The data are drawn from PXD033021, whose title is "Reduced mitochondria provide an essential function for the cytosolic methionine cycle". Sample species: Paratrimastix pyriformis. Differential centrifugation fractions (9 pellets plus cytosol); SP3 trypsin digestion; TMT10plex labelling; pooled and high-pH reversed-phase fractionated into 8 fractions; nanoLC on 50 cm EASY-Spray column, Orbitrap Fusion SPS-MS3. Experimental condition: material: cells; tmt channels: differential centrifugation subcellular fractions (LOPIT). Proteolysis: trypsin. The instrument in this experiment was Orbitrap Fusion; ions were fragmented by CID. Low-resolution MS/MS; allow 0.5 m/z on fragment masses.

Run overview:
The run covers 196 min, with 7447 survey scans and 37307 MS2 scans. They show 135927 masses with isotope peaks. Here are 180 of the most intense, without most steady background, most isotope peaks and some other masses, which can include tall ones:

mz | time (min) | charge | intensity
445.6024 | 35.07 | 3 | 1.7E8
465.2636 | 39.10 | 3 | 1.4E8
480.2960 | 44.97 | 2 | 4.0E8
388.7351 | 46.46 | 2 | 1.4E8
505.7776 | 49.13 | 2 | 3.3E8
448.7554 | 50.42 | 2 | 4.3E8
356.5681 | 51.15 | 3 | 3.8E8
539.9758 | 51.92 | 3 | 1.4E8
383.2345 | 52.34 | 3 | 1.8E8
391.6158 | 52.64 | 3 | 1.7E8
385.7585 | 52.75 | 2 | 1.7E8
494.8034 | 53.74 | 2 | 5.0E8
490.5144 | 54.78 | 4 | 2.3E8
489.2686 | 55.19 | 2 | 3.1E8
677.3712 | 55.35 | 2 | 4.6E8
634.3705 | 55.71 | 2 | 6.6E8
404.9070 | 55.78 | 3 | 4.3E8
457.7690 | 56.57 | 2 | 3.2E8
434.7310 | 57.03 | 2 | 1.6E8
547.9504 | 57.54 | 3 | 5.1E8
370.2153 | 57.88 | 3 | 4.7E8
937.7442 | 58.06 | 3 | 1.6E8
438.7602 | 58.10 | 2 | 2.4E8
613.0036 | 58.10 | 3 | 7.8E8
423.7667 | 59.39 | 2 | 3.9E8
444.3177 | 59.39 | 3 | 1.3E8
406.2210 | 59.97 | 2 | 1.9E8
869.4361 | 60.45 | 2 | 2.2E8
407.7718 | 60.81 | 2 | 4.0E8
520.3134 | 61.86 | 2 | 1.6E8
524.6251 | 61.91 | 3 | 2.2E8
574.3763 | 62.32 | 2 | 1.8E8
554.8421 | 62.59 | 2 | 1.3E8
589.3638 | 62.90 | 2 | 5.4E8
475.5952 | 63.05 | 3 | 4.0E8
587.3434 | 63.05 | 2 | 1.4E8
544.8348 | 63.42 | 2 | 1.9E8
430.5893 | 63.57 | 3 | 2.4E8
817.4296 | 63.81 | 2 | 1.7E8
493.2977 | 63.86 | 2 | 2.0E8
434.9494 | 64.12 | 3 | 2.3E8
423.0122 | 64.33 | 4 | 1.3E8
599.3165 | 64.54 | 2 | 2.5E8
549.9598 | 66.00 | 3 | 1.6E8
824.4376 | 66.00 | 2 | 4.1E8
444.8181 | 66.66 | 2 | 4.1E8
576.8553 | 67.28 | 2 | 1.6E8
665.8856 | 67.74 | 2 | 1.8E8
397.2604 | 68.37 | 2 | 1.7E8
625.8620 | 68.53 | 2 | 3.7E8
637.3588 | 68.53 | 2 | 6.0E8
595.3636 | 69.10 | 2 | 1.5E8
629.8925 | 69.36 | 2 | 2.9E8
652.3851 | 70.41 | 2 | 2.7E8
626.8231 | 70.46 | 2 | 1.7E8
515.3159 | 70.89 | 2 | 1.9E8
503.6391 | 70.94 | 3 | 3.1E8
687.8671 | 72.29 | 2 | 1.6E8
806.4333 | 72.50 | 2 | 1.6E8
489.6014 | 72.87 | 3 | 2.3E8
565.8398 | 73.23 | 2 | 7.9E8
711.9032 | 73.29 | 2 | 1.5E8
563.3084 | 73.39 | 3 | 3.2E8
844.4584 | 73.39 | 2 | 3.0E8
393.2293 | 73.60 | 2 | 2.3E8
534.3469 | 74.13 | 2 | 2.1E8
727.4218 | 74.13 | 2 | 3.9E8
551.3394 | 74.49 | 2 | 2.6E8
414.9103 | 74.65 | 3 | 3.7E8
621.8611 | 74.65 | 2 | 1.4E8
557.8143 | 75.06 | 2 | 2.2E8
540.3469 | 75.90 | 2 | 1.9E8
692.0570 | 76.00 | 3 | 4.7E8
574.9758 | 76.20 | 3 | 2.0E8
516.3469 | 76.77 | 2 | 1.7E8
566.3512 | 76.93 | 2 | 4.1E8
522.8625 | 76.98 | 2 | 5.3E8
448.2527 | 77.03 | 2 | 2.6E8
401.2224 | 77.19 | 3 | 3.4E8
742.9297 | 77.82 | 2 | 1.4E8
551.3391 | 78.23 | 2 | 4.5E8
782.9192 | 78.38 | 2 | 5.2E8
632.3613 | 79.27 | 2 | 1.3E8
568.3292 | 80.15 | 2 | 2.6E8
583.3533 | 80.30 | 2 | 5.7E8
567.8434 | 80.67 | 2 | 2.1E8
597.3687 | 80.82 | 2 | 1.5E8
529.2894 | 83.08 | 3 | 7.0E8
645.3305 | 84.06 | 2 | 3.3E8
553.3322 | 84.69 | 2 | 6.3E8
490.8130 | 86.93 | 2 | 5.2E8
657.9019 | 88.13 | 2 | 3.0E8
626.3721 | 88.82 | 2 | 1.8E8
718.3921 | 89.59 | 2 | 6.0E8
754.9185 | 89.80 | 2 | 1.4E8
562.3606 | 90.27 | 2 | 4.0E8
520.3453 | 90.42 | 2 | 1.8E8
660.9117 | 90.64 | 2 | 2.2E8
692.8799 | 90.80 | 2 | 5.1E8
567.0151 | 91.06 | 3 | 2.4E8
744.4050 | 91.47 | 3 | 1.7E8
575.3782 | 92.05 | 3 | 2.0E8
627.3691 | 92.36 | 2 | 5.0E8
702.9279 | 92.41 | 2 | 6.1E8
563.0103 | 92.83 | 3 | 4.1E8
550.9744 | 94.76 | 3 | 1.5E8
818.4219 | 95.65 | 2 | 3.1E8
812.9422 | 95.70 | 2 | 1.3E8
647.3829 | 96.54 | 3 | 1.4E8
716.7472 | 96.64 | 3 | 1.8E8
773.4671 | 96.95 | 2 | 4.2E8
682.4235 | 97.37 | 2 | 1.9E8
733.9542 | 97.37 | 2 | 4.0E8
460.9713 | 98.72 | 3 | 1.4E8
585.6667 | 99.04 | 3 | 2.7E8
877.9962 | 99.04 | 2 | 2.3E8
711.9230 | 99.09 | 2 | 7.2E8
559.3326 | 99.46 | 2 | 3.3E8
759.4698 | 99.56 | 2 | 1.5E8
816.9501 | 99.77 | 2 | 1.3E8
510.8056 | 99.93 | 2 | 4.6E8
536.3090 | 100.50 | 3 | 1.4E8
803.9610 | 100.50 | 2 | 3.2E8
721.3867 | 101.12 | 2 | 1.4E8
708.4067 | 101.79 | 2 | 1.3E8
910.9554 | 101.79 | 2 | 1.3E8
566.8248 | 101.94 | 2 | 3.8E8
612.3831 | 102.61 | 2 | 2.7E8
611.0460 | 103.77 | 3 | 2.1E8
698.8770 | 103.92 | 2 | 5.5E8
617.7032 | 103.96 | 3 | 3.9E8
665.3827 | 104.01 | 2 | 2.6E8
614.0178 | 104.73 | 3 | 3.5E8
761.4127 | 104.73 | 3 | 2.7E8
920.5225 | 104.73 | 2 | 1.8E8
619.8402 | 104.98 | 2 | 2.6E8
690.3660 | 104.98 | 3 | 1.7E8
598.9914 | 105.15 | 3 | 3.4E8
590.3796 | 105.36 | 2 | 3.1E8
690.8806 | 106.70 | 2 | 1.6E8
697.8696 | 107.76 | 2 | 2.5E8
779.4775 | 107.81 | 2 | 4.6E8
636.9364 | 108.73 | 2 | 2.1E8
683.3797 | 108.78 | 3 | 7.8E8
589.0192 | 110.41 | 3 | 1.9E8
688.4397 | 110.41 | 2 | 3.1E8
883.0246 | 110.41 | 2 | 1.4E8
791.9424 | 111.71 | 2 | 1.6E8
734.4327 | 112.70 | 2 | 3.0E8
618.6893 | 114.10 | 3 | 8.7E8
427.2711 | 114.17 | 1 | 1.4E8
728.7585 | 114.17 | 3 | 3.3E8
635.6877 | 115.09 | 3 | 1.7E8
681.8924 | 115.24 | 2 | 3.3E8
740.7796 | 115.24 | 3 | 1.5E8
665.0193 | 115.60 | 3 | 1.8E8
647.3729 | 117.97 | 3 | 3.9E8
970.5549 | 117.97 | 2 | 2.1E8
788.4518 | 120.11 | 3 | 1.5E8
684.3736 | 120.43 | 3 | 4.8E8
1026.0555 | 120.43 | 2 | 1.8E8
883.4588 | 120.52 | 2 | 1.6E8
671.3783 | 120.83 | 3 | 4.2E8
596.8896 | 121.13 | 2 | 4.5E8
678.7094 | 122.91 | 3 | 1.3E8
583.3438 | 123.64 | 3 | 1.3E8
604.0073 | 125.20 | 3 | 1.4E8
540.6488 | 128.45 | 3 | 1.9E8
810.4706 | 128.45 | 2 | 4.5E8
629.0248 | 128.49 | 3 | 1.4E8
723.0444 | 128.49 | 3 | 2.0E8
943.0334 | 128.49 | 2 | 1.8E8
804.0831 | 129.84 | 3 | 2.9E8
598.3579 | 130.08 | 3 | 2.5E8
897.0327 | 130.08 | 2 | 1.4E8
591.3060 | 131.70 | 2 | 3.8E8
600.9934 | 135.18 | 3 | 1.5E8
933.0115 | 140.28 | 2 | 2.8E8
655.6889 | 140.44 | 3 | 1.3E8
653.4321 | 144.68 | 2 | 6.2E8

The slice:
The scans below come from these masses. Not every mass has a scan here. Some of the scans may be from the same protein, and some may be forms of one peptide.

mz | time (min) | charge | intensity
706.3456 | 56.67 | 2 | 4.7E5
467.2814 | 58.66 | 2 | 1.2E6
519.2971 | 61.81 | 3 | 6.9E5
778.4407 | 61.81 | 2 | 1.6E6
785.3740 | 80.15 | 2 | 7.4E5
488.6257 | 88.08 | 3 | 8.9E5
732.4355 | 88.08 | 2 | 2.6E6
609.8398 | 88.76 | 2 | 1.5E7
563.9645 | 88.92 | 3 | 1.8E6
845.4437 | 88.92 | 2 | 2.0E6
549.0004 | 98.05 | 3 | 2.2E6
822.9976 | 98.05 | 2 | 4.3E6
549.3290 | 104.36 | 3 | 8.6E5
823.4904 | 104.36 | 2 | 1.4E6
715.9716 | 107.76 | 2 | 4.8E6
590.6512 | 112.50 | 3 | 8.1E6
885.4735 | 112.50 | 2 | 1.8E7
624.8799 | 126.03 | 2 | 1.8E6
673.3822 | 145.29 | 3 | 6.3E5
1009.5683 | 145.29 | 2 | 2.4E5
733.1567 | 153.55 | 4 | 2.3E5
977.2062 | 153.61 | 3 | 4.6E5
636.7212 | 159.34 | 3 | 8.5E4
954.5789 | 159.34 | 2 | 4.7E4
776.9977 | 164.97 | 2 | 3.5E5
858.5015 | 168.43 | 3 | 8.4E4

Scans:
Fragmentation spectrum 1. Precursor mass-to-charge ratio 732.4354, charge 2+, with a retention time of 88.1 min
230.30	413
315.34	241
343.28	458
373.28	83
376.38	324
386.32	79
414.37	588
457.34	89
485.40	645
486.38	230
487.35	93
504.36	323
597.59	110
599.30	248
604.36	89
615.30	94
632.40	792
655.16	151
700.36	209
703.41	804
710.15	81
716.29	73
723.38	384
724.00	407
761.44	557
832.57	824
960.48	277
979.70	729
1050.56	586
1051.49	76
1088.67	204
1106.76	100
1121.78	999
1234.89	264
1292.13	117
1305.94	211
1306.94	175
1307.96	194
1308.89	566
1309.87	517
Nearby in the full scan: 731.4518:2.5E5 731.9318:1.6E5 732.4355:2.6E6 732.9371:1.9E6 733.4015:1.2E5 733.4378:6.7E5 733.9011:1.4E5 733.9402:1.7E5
Likeliest peptide: (+229.16)-LAAFEAQQK(+229.16) (near certain, 99%)
Protein: Pre-mRNA-splicing factor SPF27 (PAPYR_6316, A0ABQ8UFJ7)
Explained peaks: {"1121.78": "y8", "832.57": "y5", "703.41": "y4", "632.40": "y3 or b4", "979.70": "y6", "485.40": "b3", "414.37": "b2", "1050.56": "y7", "761.44": "b5", "343.28": "b1", "723.38": "parent-H2O^2+", "376.38": "y1", "504.36": "y2", "960.48": "b7", "315.34": "a1", "1088.67": "b8", "457.34": "a3", "386.32": "a2", "1051.49": "y7 isotope"}

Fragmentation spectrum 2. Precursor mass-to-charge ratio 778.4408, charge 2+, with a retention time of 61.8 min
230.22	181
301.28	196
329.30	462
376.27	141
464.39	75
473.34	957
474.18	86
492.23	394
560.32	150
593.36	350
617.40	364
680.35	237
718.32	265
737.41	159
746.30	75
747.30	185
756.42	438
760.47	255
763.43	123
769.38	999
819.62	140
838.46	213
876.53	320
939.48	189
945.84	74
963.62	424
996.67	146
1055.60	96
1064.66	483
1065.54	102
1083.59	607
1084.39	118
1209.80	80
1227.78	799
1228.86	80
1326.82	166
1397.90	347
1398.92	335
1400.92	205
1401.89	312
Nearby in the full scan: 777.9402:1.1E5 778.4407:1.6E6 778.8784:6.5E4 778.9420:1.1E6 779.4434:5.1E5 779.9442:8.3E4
Likeliest peptide: (+229.16)-VYTSGTTGSPK(+229.16) (near certain, 99%)
Protein: Long chain acyl-CoA synthetase 7 (PAPYR_3530, A0ABQ8UMS4)
Explained peaks: {"769.38": "parent-H2O^2+", "473.34": "y2", "1227.78": "y10", "1083.59": "b9", "1064.66": "y9", "329.30": "b1", "963.62": "y8", "492.23": "b2", "617.40": "y4", "593.36": "b3", "876.53": "y7", "718.32": "y5", "680.35": "b4", "838.46": "b6", "301.28": "a1", "939.48": "b7", "737.41": "b5", "560.32": "y3", "996.67": "b8", "376.27": "y1", "819.62": "y6", "1084.39": "b9 isotope", "1055.60": "a9", "474.18": "y2 isotope", "1228.86": "y10 isotope", "464.39": "a2"}

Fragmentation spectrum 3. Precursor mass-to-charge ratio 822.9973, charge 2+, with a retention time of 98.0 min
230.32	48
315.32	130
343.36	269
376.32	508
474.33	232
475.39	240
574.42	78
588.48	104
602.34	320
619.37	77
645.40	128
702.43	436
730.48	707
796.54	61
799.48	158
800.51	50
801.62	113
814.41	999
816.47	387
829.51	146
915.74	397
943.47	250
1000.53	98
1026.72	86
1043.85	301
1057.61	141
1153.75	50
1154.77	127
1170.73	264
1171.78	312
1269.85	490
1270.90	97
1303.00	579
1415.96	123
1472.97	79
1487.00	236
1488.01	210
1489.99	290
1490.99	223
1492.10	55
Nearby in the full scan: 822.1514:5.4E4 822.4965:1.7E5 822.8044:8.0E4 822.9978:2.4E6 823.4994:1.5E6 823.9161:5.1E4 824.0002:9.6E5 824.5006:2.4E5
Likeliest peptide: (+229.16)-IMQQVNGGLVK(+229.16) (near certain, 99%)
Protein: Long chain acyl-CoA synthetase 7 (PAPYR_3530, A0ABQ8UMS4)
Explained peaks: {"814.41": "parent-H2O^2+", "730.48": "b4", "1303.00": "y10", "376.32": "y1", "1269.85": "b10", "702.43": "y5", "915.74": "y7", "816.47": "y6", "602.34": "b3", "1171.78": "y9", "1043.85": "y8", "343.36": "b1", "1170.73": "b9", "943.47": "b6", "475.39": "y2", "474.33": "b2", "799.48": "y6-NH3", "829.51": "b5", "1057.61": "b8", "315.32": "a1", "645.40": "y4", "1154.77": "y9-NH3", "801.62": "a5", "588.48": "y3", "1000.53": "b7", "1270.90": "b10 isotope", "1026.72": "y8-NH3", "574.42": "a3", "800.51": "y6-NH3 isotope"}

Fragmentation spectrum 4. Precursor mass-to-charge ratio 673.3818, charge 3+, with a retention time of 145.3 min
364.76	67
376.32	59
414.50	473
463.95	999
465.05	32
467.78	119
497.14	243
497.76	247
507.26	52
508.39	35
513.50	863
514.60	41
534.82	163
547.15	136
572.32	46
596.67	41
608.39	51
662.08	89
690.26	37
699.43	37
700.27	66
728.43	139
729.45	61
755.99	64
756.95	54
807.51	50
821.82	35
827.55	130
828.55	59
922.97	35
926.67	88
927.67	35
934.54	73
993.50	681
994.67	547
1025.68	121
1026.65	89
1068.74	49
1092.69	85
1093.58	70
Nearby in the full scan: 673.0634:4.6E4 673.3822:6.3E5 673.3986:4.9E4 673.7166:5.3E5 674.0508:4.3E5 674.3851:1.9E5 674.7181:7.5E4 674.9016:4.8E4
Likeliest peptide: (+229.16)-ASALVGVVVPDYC(+57.02)GLLR (very likely, 90%)
Protein: Long chain acyl-CoA synthetase 7 (PAPYR_3530, A0ABQ8UMS4)
Explained peaks: {"463.95": "b8^2+", "513.50": "b9^2+", "993.50": "y8", "994.67": "y8 isotope", "414.50": "b7^2+", "497.14": "y8^2+", "728.43": "b6", "547.15": "y9^2+", "827.55": "b7", "1025.68": "b9", "1026.65": "b9 isotope", "926.67": "b8", "1092.69": "y9", "1093.58": "y9 isotope", "729.45": "b6 isotope", "828.55": "b7 isotope", "572.32": "b4", "927.67": "b8 isotope"}

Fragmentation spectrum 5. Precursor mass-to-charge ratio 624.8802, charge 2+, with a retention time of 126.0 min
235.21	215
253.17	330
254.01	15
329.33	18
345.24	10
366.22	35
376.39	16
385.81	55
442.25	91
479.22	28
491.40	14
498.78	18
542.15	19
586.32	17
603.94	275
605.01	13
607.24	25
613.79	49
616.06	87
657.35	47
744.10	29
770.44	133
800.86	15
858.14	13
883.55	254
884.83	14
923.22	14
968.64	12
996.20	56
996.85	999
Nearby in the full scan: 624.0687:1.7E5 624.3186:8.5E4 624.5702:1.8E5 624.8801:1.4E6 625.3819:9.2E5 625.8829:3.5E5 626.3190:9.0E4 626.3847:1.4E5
Likeliest peptide: (+229.16)-DLQAILLPH (near certain, 99%)
Protein: Long chain acyl-CoA synthetase 7 (PAPYR_3530, A0ABQ8UMS4)
Explained peaks: {"996.85": "b7", "253.17": "y2", "883.55": "b6", "235.21": "y2-H2O", "770.44": "b5", "616.06": "parent-H2O^2+", "657.35": "b4", "366.22": "y3", "479.22": "y4", "586.32": "b3"}

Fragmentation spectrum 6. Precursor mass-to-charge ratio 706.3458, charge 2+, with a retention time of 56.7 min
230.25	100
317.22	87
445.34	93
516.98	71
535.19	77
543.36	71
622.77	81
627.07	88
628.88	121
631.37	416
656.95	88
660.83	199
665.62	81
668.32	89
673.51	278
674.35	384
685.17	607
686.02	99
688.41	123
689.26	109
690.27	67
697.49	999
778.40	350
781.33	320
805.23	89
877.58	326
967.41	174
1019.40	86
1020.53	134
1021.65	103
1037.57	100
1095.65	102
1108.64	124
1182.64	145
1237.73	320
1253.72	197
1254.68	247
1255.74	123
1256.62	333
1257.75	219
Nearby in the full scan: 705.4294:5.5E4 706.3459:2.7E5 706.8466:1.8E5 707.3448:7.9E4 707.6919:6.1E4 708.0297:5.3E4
Likeliest peptide: (+229.16)-SQGEFVC(+57.02)AER (near certain, 99%)
Protein: Long chain acyl-CoA synthetase 7 (PAPYR_3530, A0ABQ8UMS4)
Explained peaks: {"697.49": "parent-H2O^2+", "631.37": "b4", "778.40": "b5", "877.58": "b6", "781.33": "y6", "1237.73": "b9", "967.41": "y8", "1020.53": "b7-NH3", "1108.64": "b8", "1021.65": "b7-NH3 isotope", "1095.65": "y9", "1037.57": "b7", "445.34": "b2", "317.22": "b1", "535.19": "y4"}

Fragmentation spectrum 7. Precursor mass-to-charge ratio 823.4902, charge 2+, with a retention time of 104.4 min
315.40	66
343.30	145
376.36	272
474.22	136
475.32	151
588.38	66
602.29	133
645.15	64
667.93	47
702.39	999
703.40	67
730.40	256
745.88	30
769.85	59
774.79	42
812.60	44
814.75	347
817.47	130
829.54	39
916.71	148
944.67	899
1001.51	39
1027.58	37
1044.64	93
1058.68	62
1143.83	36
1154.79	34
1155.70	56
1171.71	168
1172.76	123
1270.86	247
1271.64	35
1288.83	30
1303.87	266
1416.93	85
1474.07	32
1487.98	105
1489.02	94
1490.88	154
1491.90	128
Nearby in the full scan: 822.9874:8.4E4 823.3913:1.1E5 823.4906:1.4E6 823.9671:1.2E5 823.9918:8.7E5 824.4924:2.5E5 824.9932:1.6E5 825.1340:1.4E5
Against scan 3, the neutral mass is about 0.99 Da heavier. The peaks in common include scan 3's b2, b3, b4, b5, y1, y2, y3 and y5.
Likeliest peptide: (+229.16)-IMQQVN(+0.98)GGLVK(+229.16) (near certain, 99%)
Protein: Long chain acyl-CoA synthetase 7 (PAPYR_3530, A0ABQ8UMS4)
Explained peaks: {"702.39": "y5", "944.67": "b6", "814.75": "parent-H2O^2+", "376.36": "y1", "1303.87": "y10", "730.40": "b4", "1270.86": "b10", "1171.71": "b9", "475.32": "y2", "916.71": "y7", "343.30": "b1", "474.22": "b2", "602.29": "b3", "817.47": "y6", "1044.64": "y8", "703.40": "y5 isotope", "315.40": "a1", "588.38": "y3", "1058.68": "b8", "1155.70": "y9-NH3", "812.60": "b5-NH3", "1001.51": "b7", "829.54": "b5", "1027.58": "y8-NH3"}

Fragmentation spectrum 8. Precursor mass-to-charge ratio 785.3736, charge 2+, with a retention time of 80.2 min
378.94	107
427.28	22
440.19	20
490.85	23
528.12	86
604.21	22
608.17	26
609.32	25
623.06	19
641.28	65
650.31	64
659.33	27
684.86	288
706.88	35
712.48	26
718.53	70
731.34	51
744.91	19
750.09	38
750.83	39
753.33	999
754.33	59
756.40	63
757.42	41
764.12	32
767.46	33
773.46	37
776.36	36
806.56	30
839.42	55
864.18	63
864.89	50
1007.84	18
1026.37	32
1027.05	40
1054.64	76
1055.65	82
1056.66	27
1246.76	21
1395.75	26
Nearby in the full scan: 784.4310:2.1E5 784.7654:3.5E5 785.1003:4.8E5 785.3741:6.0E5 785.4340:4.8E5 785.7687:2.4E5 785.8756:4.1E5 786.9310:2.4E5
Likeliest peptide: (+229.16)-NM(+15.99)MAASAMLNDR (toss-up, 50%) or (+229.16)-NMM(+15.99)AASAMLNDR (long shot, 35%)
The fragments leave the site open.
Protein: Long chain acyl-CoA synthetase 7 (PAPYR_3530, A0ABQ8UMS4)
Explained peaks for the first candidate: {"776.36": "parent-H2O^2+", "806.56": "y7", "1395.75": "b11", "604.21": "b3-H2O"}

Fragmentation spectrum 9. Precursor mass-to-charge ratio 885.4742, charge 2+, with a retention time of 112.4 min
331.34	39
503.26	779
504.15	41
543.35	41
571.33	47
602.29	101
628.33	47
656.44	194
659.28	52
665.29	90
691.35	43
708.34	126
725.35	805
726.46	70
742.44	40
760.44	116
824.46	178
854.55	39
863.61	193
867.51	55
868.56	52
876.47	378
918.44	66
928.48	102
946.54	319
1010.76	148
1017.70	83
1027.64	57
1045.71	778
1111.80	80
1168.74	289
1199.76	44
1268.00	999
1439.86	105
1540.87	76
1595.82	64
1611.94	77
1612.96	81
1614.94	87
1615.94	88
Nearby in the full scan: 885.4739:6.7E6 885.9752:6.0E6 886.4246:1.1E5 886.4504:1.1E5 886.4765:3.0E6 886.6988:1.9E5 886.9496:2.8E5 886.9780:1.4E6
Likeliest peptide: (+229.16)-TGDVGTWVPGPLGER (near certain, 99%)
Protein: Long chain acyl-CoA synthetase 7 (PAPYR_3530, A0ABQ8UMS4)
Explained peaks: {"1268.00": "y12", "725.35": "y7", "503.26": "b3", "1045.71": "b8", "876.47": "parent-H2O^2+", "946.54": "b7", "1168.74": "y11", "824.46": "y8", "1010.76": "y9", "708.34": "y7-NH3", "760.44": "b6", "1439.86": "y14", "928.48": "b7-H2O", "602.29": "b4", "1017.70": "a8", "1111.80": "y10", "726.46": "y7 isotope", "918.44": "a7", "1595.82": "b14", "1027.64": "b8-H2O", "659.28": "b5", "628.33": "y6", "571.33": "y5", "1199.76": "b10", "504.15": "b3 isotope", "742.44": "b6-H2O", "331.34": "b1"}

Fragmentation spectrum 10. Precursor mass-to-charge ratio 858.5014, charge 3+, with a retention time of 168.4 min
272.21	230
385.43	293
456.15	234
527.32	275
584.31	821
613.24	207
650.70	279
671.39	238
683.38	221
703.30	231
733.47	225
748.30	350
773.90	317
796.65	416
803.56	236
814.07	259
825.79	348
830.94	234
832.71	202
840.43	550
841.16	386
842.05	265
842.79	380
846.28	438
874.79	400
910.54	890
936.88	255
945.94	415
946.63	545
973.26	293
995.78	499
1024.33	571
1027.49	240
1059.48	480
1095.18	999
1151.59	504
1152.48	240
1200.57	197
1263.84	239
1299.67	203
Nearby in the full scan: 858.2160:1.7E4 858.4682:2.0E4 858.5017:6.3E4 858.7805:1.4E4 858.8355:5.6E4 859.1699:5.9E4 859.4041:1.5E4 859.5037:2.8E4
Likeliest peptide: (+229.16)-VLILQSGSPADPLDLAAVGAALPR (very likely, 90%)
Protein: Uncharacterized protein (PAPYR_7003, A0ABQ8UE55)
Explained peaks: {"1095.18": "b21^2+", "910.54": "b16^2+", "584.31": "y6 or y12^2+", "1024.33": "b19^2+", "1151.59": "b22^2+", "995.78": "b18^2+", "1059.48": "b20^2+", "846.28": "y18^2+", "796.65": "b5", "945.94": "b17^2+", "874.79": "b15^2+", "825.79": "y9", "773.90": "y16^2+", "385.43": "y3", "650.70": "b4-H2O", "527.32": "y5", "1027.49": "b8", "1263.84": "y13", "456.15": "y4", "272.21": "y2", "683.38": "y7", "1200.57": "b23^2+"}

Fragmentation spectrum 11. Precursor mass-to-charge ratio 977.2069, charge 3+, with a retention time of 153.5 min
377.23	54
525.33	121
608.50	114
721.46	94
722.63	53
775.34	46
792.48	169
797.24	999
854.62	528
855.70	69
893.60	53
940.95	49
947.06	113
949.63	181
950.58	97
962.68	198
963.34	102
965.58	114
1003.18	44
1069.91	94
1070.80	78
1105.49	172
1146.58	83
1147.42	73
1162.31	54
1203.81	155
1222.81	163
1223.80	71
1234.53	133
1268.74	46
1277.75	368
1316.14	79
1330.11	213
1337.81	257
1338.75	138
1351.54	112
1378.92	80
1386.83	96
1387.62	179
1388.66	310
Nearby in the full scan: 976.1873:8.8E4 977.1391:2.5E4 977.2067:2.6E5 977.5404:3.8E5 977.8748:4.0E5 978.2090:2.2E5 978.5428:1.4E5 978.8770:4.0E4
Likeliest peptide: (+229.16)-FSGSIATLTDDLC(+57.02)TLRPTIIPGVPR (near certain, 99%)
Protein: Long chain acyl-CoA synthetase 7 (PAPYR_3530, A0ABQ8UMS4)
Explained peaks: {"797.24": "y14^2+", "854.62": "y15^2+", "1337.81": "b11", "1330.11": "b23^2+", "962.68": "y17^2+", "949.63": "y9", "1105.49": "y20^2+ or y10", "792.48": "b6", "1222.81": "b10", "1338.75": "b11 isotope", "525.33": "y5", "608.50": "b4 or y16^3+", "950.58": "y9 isotope", "721.46": "b5", "1069.91": "y19^2+", "1146.58": "b19^2+", "1223.80": "b10 isotope", "377.23": "b1", "893.60": "b7", "722.63": "b5 isotope"}

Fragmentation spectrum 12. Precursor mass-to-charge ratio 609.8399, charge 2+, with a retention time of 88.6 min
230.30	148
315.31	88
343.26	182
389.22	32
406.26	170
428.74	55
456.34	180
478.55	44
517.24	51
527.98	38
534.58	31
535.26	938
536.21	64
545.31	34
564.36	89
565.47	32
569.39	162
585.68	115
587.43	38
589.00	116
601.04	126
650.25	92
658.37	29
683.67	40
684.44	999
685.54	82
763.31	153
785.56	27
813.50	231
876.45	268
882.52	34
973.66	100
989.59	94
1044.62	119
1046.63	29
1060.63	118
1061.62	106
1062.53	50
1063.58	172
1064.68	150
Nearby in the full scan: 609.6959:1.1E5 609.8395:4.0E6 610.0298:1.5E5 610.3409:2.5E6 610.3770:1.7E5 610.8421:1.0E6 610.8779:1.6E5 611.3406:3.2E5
Likeliest peptide: (+229.16)-LLLDEC(+57.02)AR (near certain, 99%)
Protein: Long chain acyl-CoA synthetase 7 (PAPYR_3530, A0ABQ8UMS4)
Explained peaks: {"684.44": "b4", "535.26": "y4", "876.45": "y7", "813.50": "b5", "343.26": "b1", "456.34": "b2", "406.26": "y3", "569.39": "b3", "763.31": "y6", "601.04": "parent-H2O^2+", "1044.62": "b7", "973.66": "b6", "650.25": "y5", "315.31": "a1", "685.54": "b4 isotope", "536.21": "y4 isotope", "517.24": "y4-H2O", "389.22": "y3-NH3", "785.56": "a5"}

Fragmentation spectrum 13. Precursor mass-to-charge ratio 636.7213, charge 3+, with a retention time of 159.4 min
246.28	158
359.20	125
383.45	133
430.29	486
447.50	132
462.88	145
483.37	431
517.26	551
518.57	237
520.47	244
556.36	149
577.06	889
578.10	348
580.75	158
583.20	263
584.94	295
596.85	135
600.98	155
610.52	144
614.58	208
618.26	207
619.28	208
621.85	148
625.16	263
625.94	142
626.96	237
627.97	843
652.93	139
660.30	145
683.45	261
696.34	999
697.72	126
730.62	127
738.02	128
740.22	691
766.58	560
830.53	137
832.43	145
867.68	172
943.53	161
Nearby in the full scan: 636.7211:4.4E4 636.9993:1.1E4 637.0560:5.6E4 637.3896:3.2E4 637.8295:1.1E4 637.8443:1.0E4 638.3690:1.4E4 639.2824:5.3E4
Likeliest peptide: (+229.16)-LAVVAGPGAAELLSALAR (very likely, 90%)
Protein: Uncharacterized protein (PAPYR_7003, A0ABQ8UE55)
Explained peaks: {"696.34": "b13^2+", "740.22": "b14^2+", "766.58": "b15-H2O^2+", "517.26": "y5", "430.29": "y4", "483.37": "b9^2+", "584.94": "y12^2+", "583.20": "b11^2+", "683.45": "b5", "867.68": "b17^2+", "943.53": "y9", "246.28": "y2", "359.20": "y3"}

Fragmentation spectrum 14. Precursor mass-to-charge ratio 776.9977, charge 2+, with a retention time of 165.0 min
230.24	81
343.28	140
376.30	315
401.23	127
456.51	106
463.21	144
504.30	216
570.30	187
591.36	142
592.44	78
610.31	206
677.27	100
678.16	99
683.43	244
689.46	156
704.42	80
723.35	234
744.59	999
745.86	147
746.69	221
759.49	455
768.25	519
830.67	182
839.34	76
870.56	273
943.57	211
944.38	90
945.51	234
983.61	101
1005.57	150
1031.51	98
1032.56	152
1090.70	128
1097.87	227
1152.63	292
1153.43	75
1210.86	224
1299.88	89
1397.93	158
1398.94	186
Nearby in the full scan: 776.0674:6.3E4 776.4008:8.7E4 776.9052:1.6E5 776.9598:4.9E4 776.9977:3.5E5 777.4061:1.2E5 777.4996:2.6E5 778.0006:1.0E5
Likeliest peptide: (+229.16)-LLNLFLFSK(+229.16) (near certain, 99%)
Protein: Pre-mRNA-splicing factor SPF27 (PAPYR_6316, A0ABQ8UFJ7)
Explained peaks: {"768.25": "parent-H2O^2+", "376.30": "y1", "870.56": "y5", "683.43": "b4", "723.35": "y4", "1097.87": "y7", "1210.86": "y8", "943.57": "b6", "610.31": "y3", "570.30": "b3", "830.67": "b5", "463.21": "y2", "343.28": "b1", "1090.70": "b7", "456.51": "b2", "983.61": "y6", "944.38": "b6 isotope"}

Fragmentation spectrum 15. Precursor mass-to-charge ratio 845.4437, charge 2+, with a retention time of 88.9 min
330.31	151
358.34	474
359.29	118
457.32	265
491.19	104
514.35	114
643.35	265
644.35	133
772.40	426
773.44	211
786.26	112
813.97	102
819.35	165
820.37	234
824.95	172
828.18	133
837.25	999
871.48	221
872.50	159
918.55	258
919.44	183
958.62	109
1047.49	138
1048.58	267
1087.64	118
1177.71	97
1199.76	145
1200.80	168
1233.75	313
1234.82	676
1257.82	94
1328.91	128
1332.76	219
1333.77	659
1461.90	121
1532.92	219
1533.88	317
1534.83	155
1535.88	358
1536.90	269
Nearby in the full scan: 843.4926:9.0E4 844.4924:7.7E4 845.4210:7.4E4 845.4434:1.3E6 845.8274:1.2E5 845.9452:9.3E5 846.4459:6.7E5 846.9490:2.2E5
Likeliest peptide: (+229.16)-QVGEEVSQLGAGMR (near certain, 99%)
Protein: Long chain acyl-CoA synthetase 7 (PAPYR_3530, A0ABQ8UMS4)
Explained peaks: {"358.34": "b1", "772.40": "b5", "1233.75": "y12", "457.32": "b2", "643.35": "b4", "918.55": "y9", "871.48": "b6", "1332.76": "y13", "773.44": "b5 isotope", "919.44": "y9 isotope", "819.35": "y8", "872.50": "b6 isotope", "330.31": "a1", "1199.76": "b9", "1047.49": "y10", "644.35": "b4 isotope", "359.29": "b1 isotope", "514.35": "b3", "958.62": "b7", "491.19": "y5"}

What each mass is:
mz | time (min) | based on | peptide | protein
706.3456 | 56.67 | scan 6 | (+229.16)-SQGEFVC(+57.02)AER | Long chain acyl-CoA synthetase 7 (A0ABQ8UMS4)
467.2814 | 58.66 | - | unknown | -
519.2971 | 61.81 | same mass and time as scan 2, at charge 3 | (+229.16)-VYTSGTTGSPK(+229.16) | Long chain acyl-CoA synthetase 7 (A0ABQ8UMS4)
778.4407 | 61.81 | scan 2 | (+229.16)-VYTSGTTGSPK(+229.16) | Long chain acyl-CoA synthetase 7 (A0ABQ8UMS4)
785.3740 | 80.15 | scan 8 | (+229.16)-NM(+15.99)MAASAMLNDR (site uncertain) | Long chain acyl-CoA synthetase 7 (A0ABQ8UMS4)
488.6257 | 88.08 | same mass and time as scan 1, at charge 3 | (+229.16)-LAAFEAQQK(+229.16) | Pre-mRNA-splicing factor SPF27 (A0ABQ8UFJ7)
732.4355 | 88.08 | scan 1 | (+229.16)-LAAFEAQQK(+229.16) | Pre-mRNA-splicing factor SPF27 (A0ABQ8UFJ7)
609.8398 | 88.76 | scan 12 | (+229.16)-LLLDEC(+57.02)AR | Long chain acyl-CoA synthetase 7 (A0ABQ8UMS4)
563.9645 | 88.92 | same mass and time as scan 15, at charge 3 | (+229.16)-QVGEEVSQLGAGMR | Long chain acyl-CoA synthetase 7 (A0ABQ8UMS4)
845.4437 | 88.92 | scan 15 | (+229.16)-QVGEEVSQLGAGMR | Long chain acyl-CoA synthetase 7 (A0ABQ8UMS4)
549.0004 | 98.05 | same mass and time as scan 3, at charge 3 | (+229.16)-IMQQVNGGLVK(+229.16) | Long chain acyl-CoA synthetase 7 (A0ABQ8UMS4)
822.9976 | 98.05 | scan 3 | (+229.16)-IMQQVNGGLVK(+229.16) | Long chain acyl-CoA synthetase 7 (A0ABQ8UMS4)
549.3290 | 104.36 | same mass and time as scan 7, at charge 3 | (+229.16)-IMQQVN(+0.98)GGLVK(+229.16) | Long chain acyl-CoA synthetase 7 (A0ABQ8UMS4)
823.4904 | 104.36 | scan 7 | (+229.16)-IMQQVN(+0.98)GGLVK(+229.16) | Long chain acyl-CoA synthetase 7 (A0ABQ8UMS4)
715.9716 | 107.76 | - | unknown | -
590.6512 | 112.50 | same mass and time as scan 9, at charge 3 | (+229.16)-TGDVGTWVPGPLGER | Long chain acyl-CoA synthetase 7 (A0ABQ8UMS4)
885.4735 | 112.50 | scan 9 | (+229.16)-TGDVGTWVPGPLGER | Long chain acyl-CoA synthetase 7 (A0ABQ8UMS4)
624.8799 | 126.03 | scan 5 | (+229.16)-DLQAILLPH | Long chain acyl-CoA synthetase 7 (A0ABQ8UMS4)
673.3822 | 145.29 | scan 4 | (+229.16)-ASALVGVVVPDYC(+57.02)GLLR | Long chain acyl-CoA synthetase 7 (A0ABQ8UMS4)
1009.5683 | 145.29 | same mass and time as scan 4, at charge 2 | (+229.16)-ASALVGVVVPDYC(+57.02)GLLR | Long chain acyl-CoA synthetase 7 (A0ABQ8UMS4)
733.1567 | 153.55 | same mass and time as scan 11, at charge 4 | (+229.16)-FSGSIATLTDDLC(+57.02)TLRPTIIPGVPR | Long chain acyl-CoA synthetase 7 (A0ABQ8UMS4)
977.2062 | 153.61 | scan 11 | (+229.16)-FSGSIATLTDDLC(+57.02)TLRPTIIPGVPR | Long chain acyl-CoA synthetase 7 (A0ABQ8UMS4)
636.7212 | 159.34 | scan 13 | (+229.16)-LAVVAGPGAAELLSALAR | Uncharacterized protein (A0ABQ8UE55)
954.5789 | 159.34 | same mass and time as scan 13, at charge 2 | (+229.16)-LAVVAGPGAAELLSALAR | Uncharacterized protein (A0ABQ8UE55)
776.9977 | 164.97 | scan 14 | (+229.16)-LLNLFLFSK(+229.16) | Pre-mRNA-splicing factor SPF27 (A0ABQ8UFJ7)
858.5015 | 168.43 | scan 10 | (+229.16)-VLILQSGSPADPLDLAAVGAALPR | Uncharacterized protein (A0ABQ8UE55)

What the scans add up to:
- Scans 1 and 14: 2 peptides of Pre-mRNA-splicing factor SPF27 (PAPYR_6316, A0ABQ8UFJ7). These scans cover residues 146-154 and 234-242 of its 301 residues.
- Scans 2, 3, 4, 5, 6, 7, 8, 9, 11, 12 and 15: 10 peptides of Long chain acyl-CoA synthetase 7 (PAPYR_3530, A0ABQ8UMS4). These scans cover residues 82-95, 223-233, 241-252, 292-316, 325-335, 530-544, 558-567, 590-606, 653-660 and 710-718 of its 1766 residues.
- Scans 10 and 13: 2 peptides of Uncharacterized protein (PAPYR_7003, A0ABQ8UE55). These scans cover residues 230-247 and 366-389 of its 597 residues.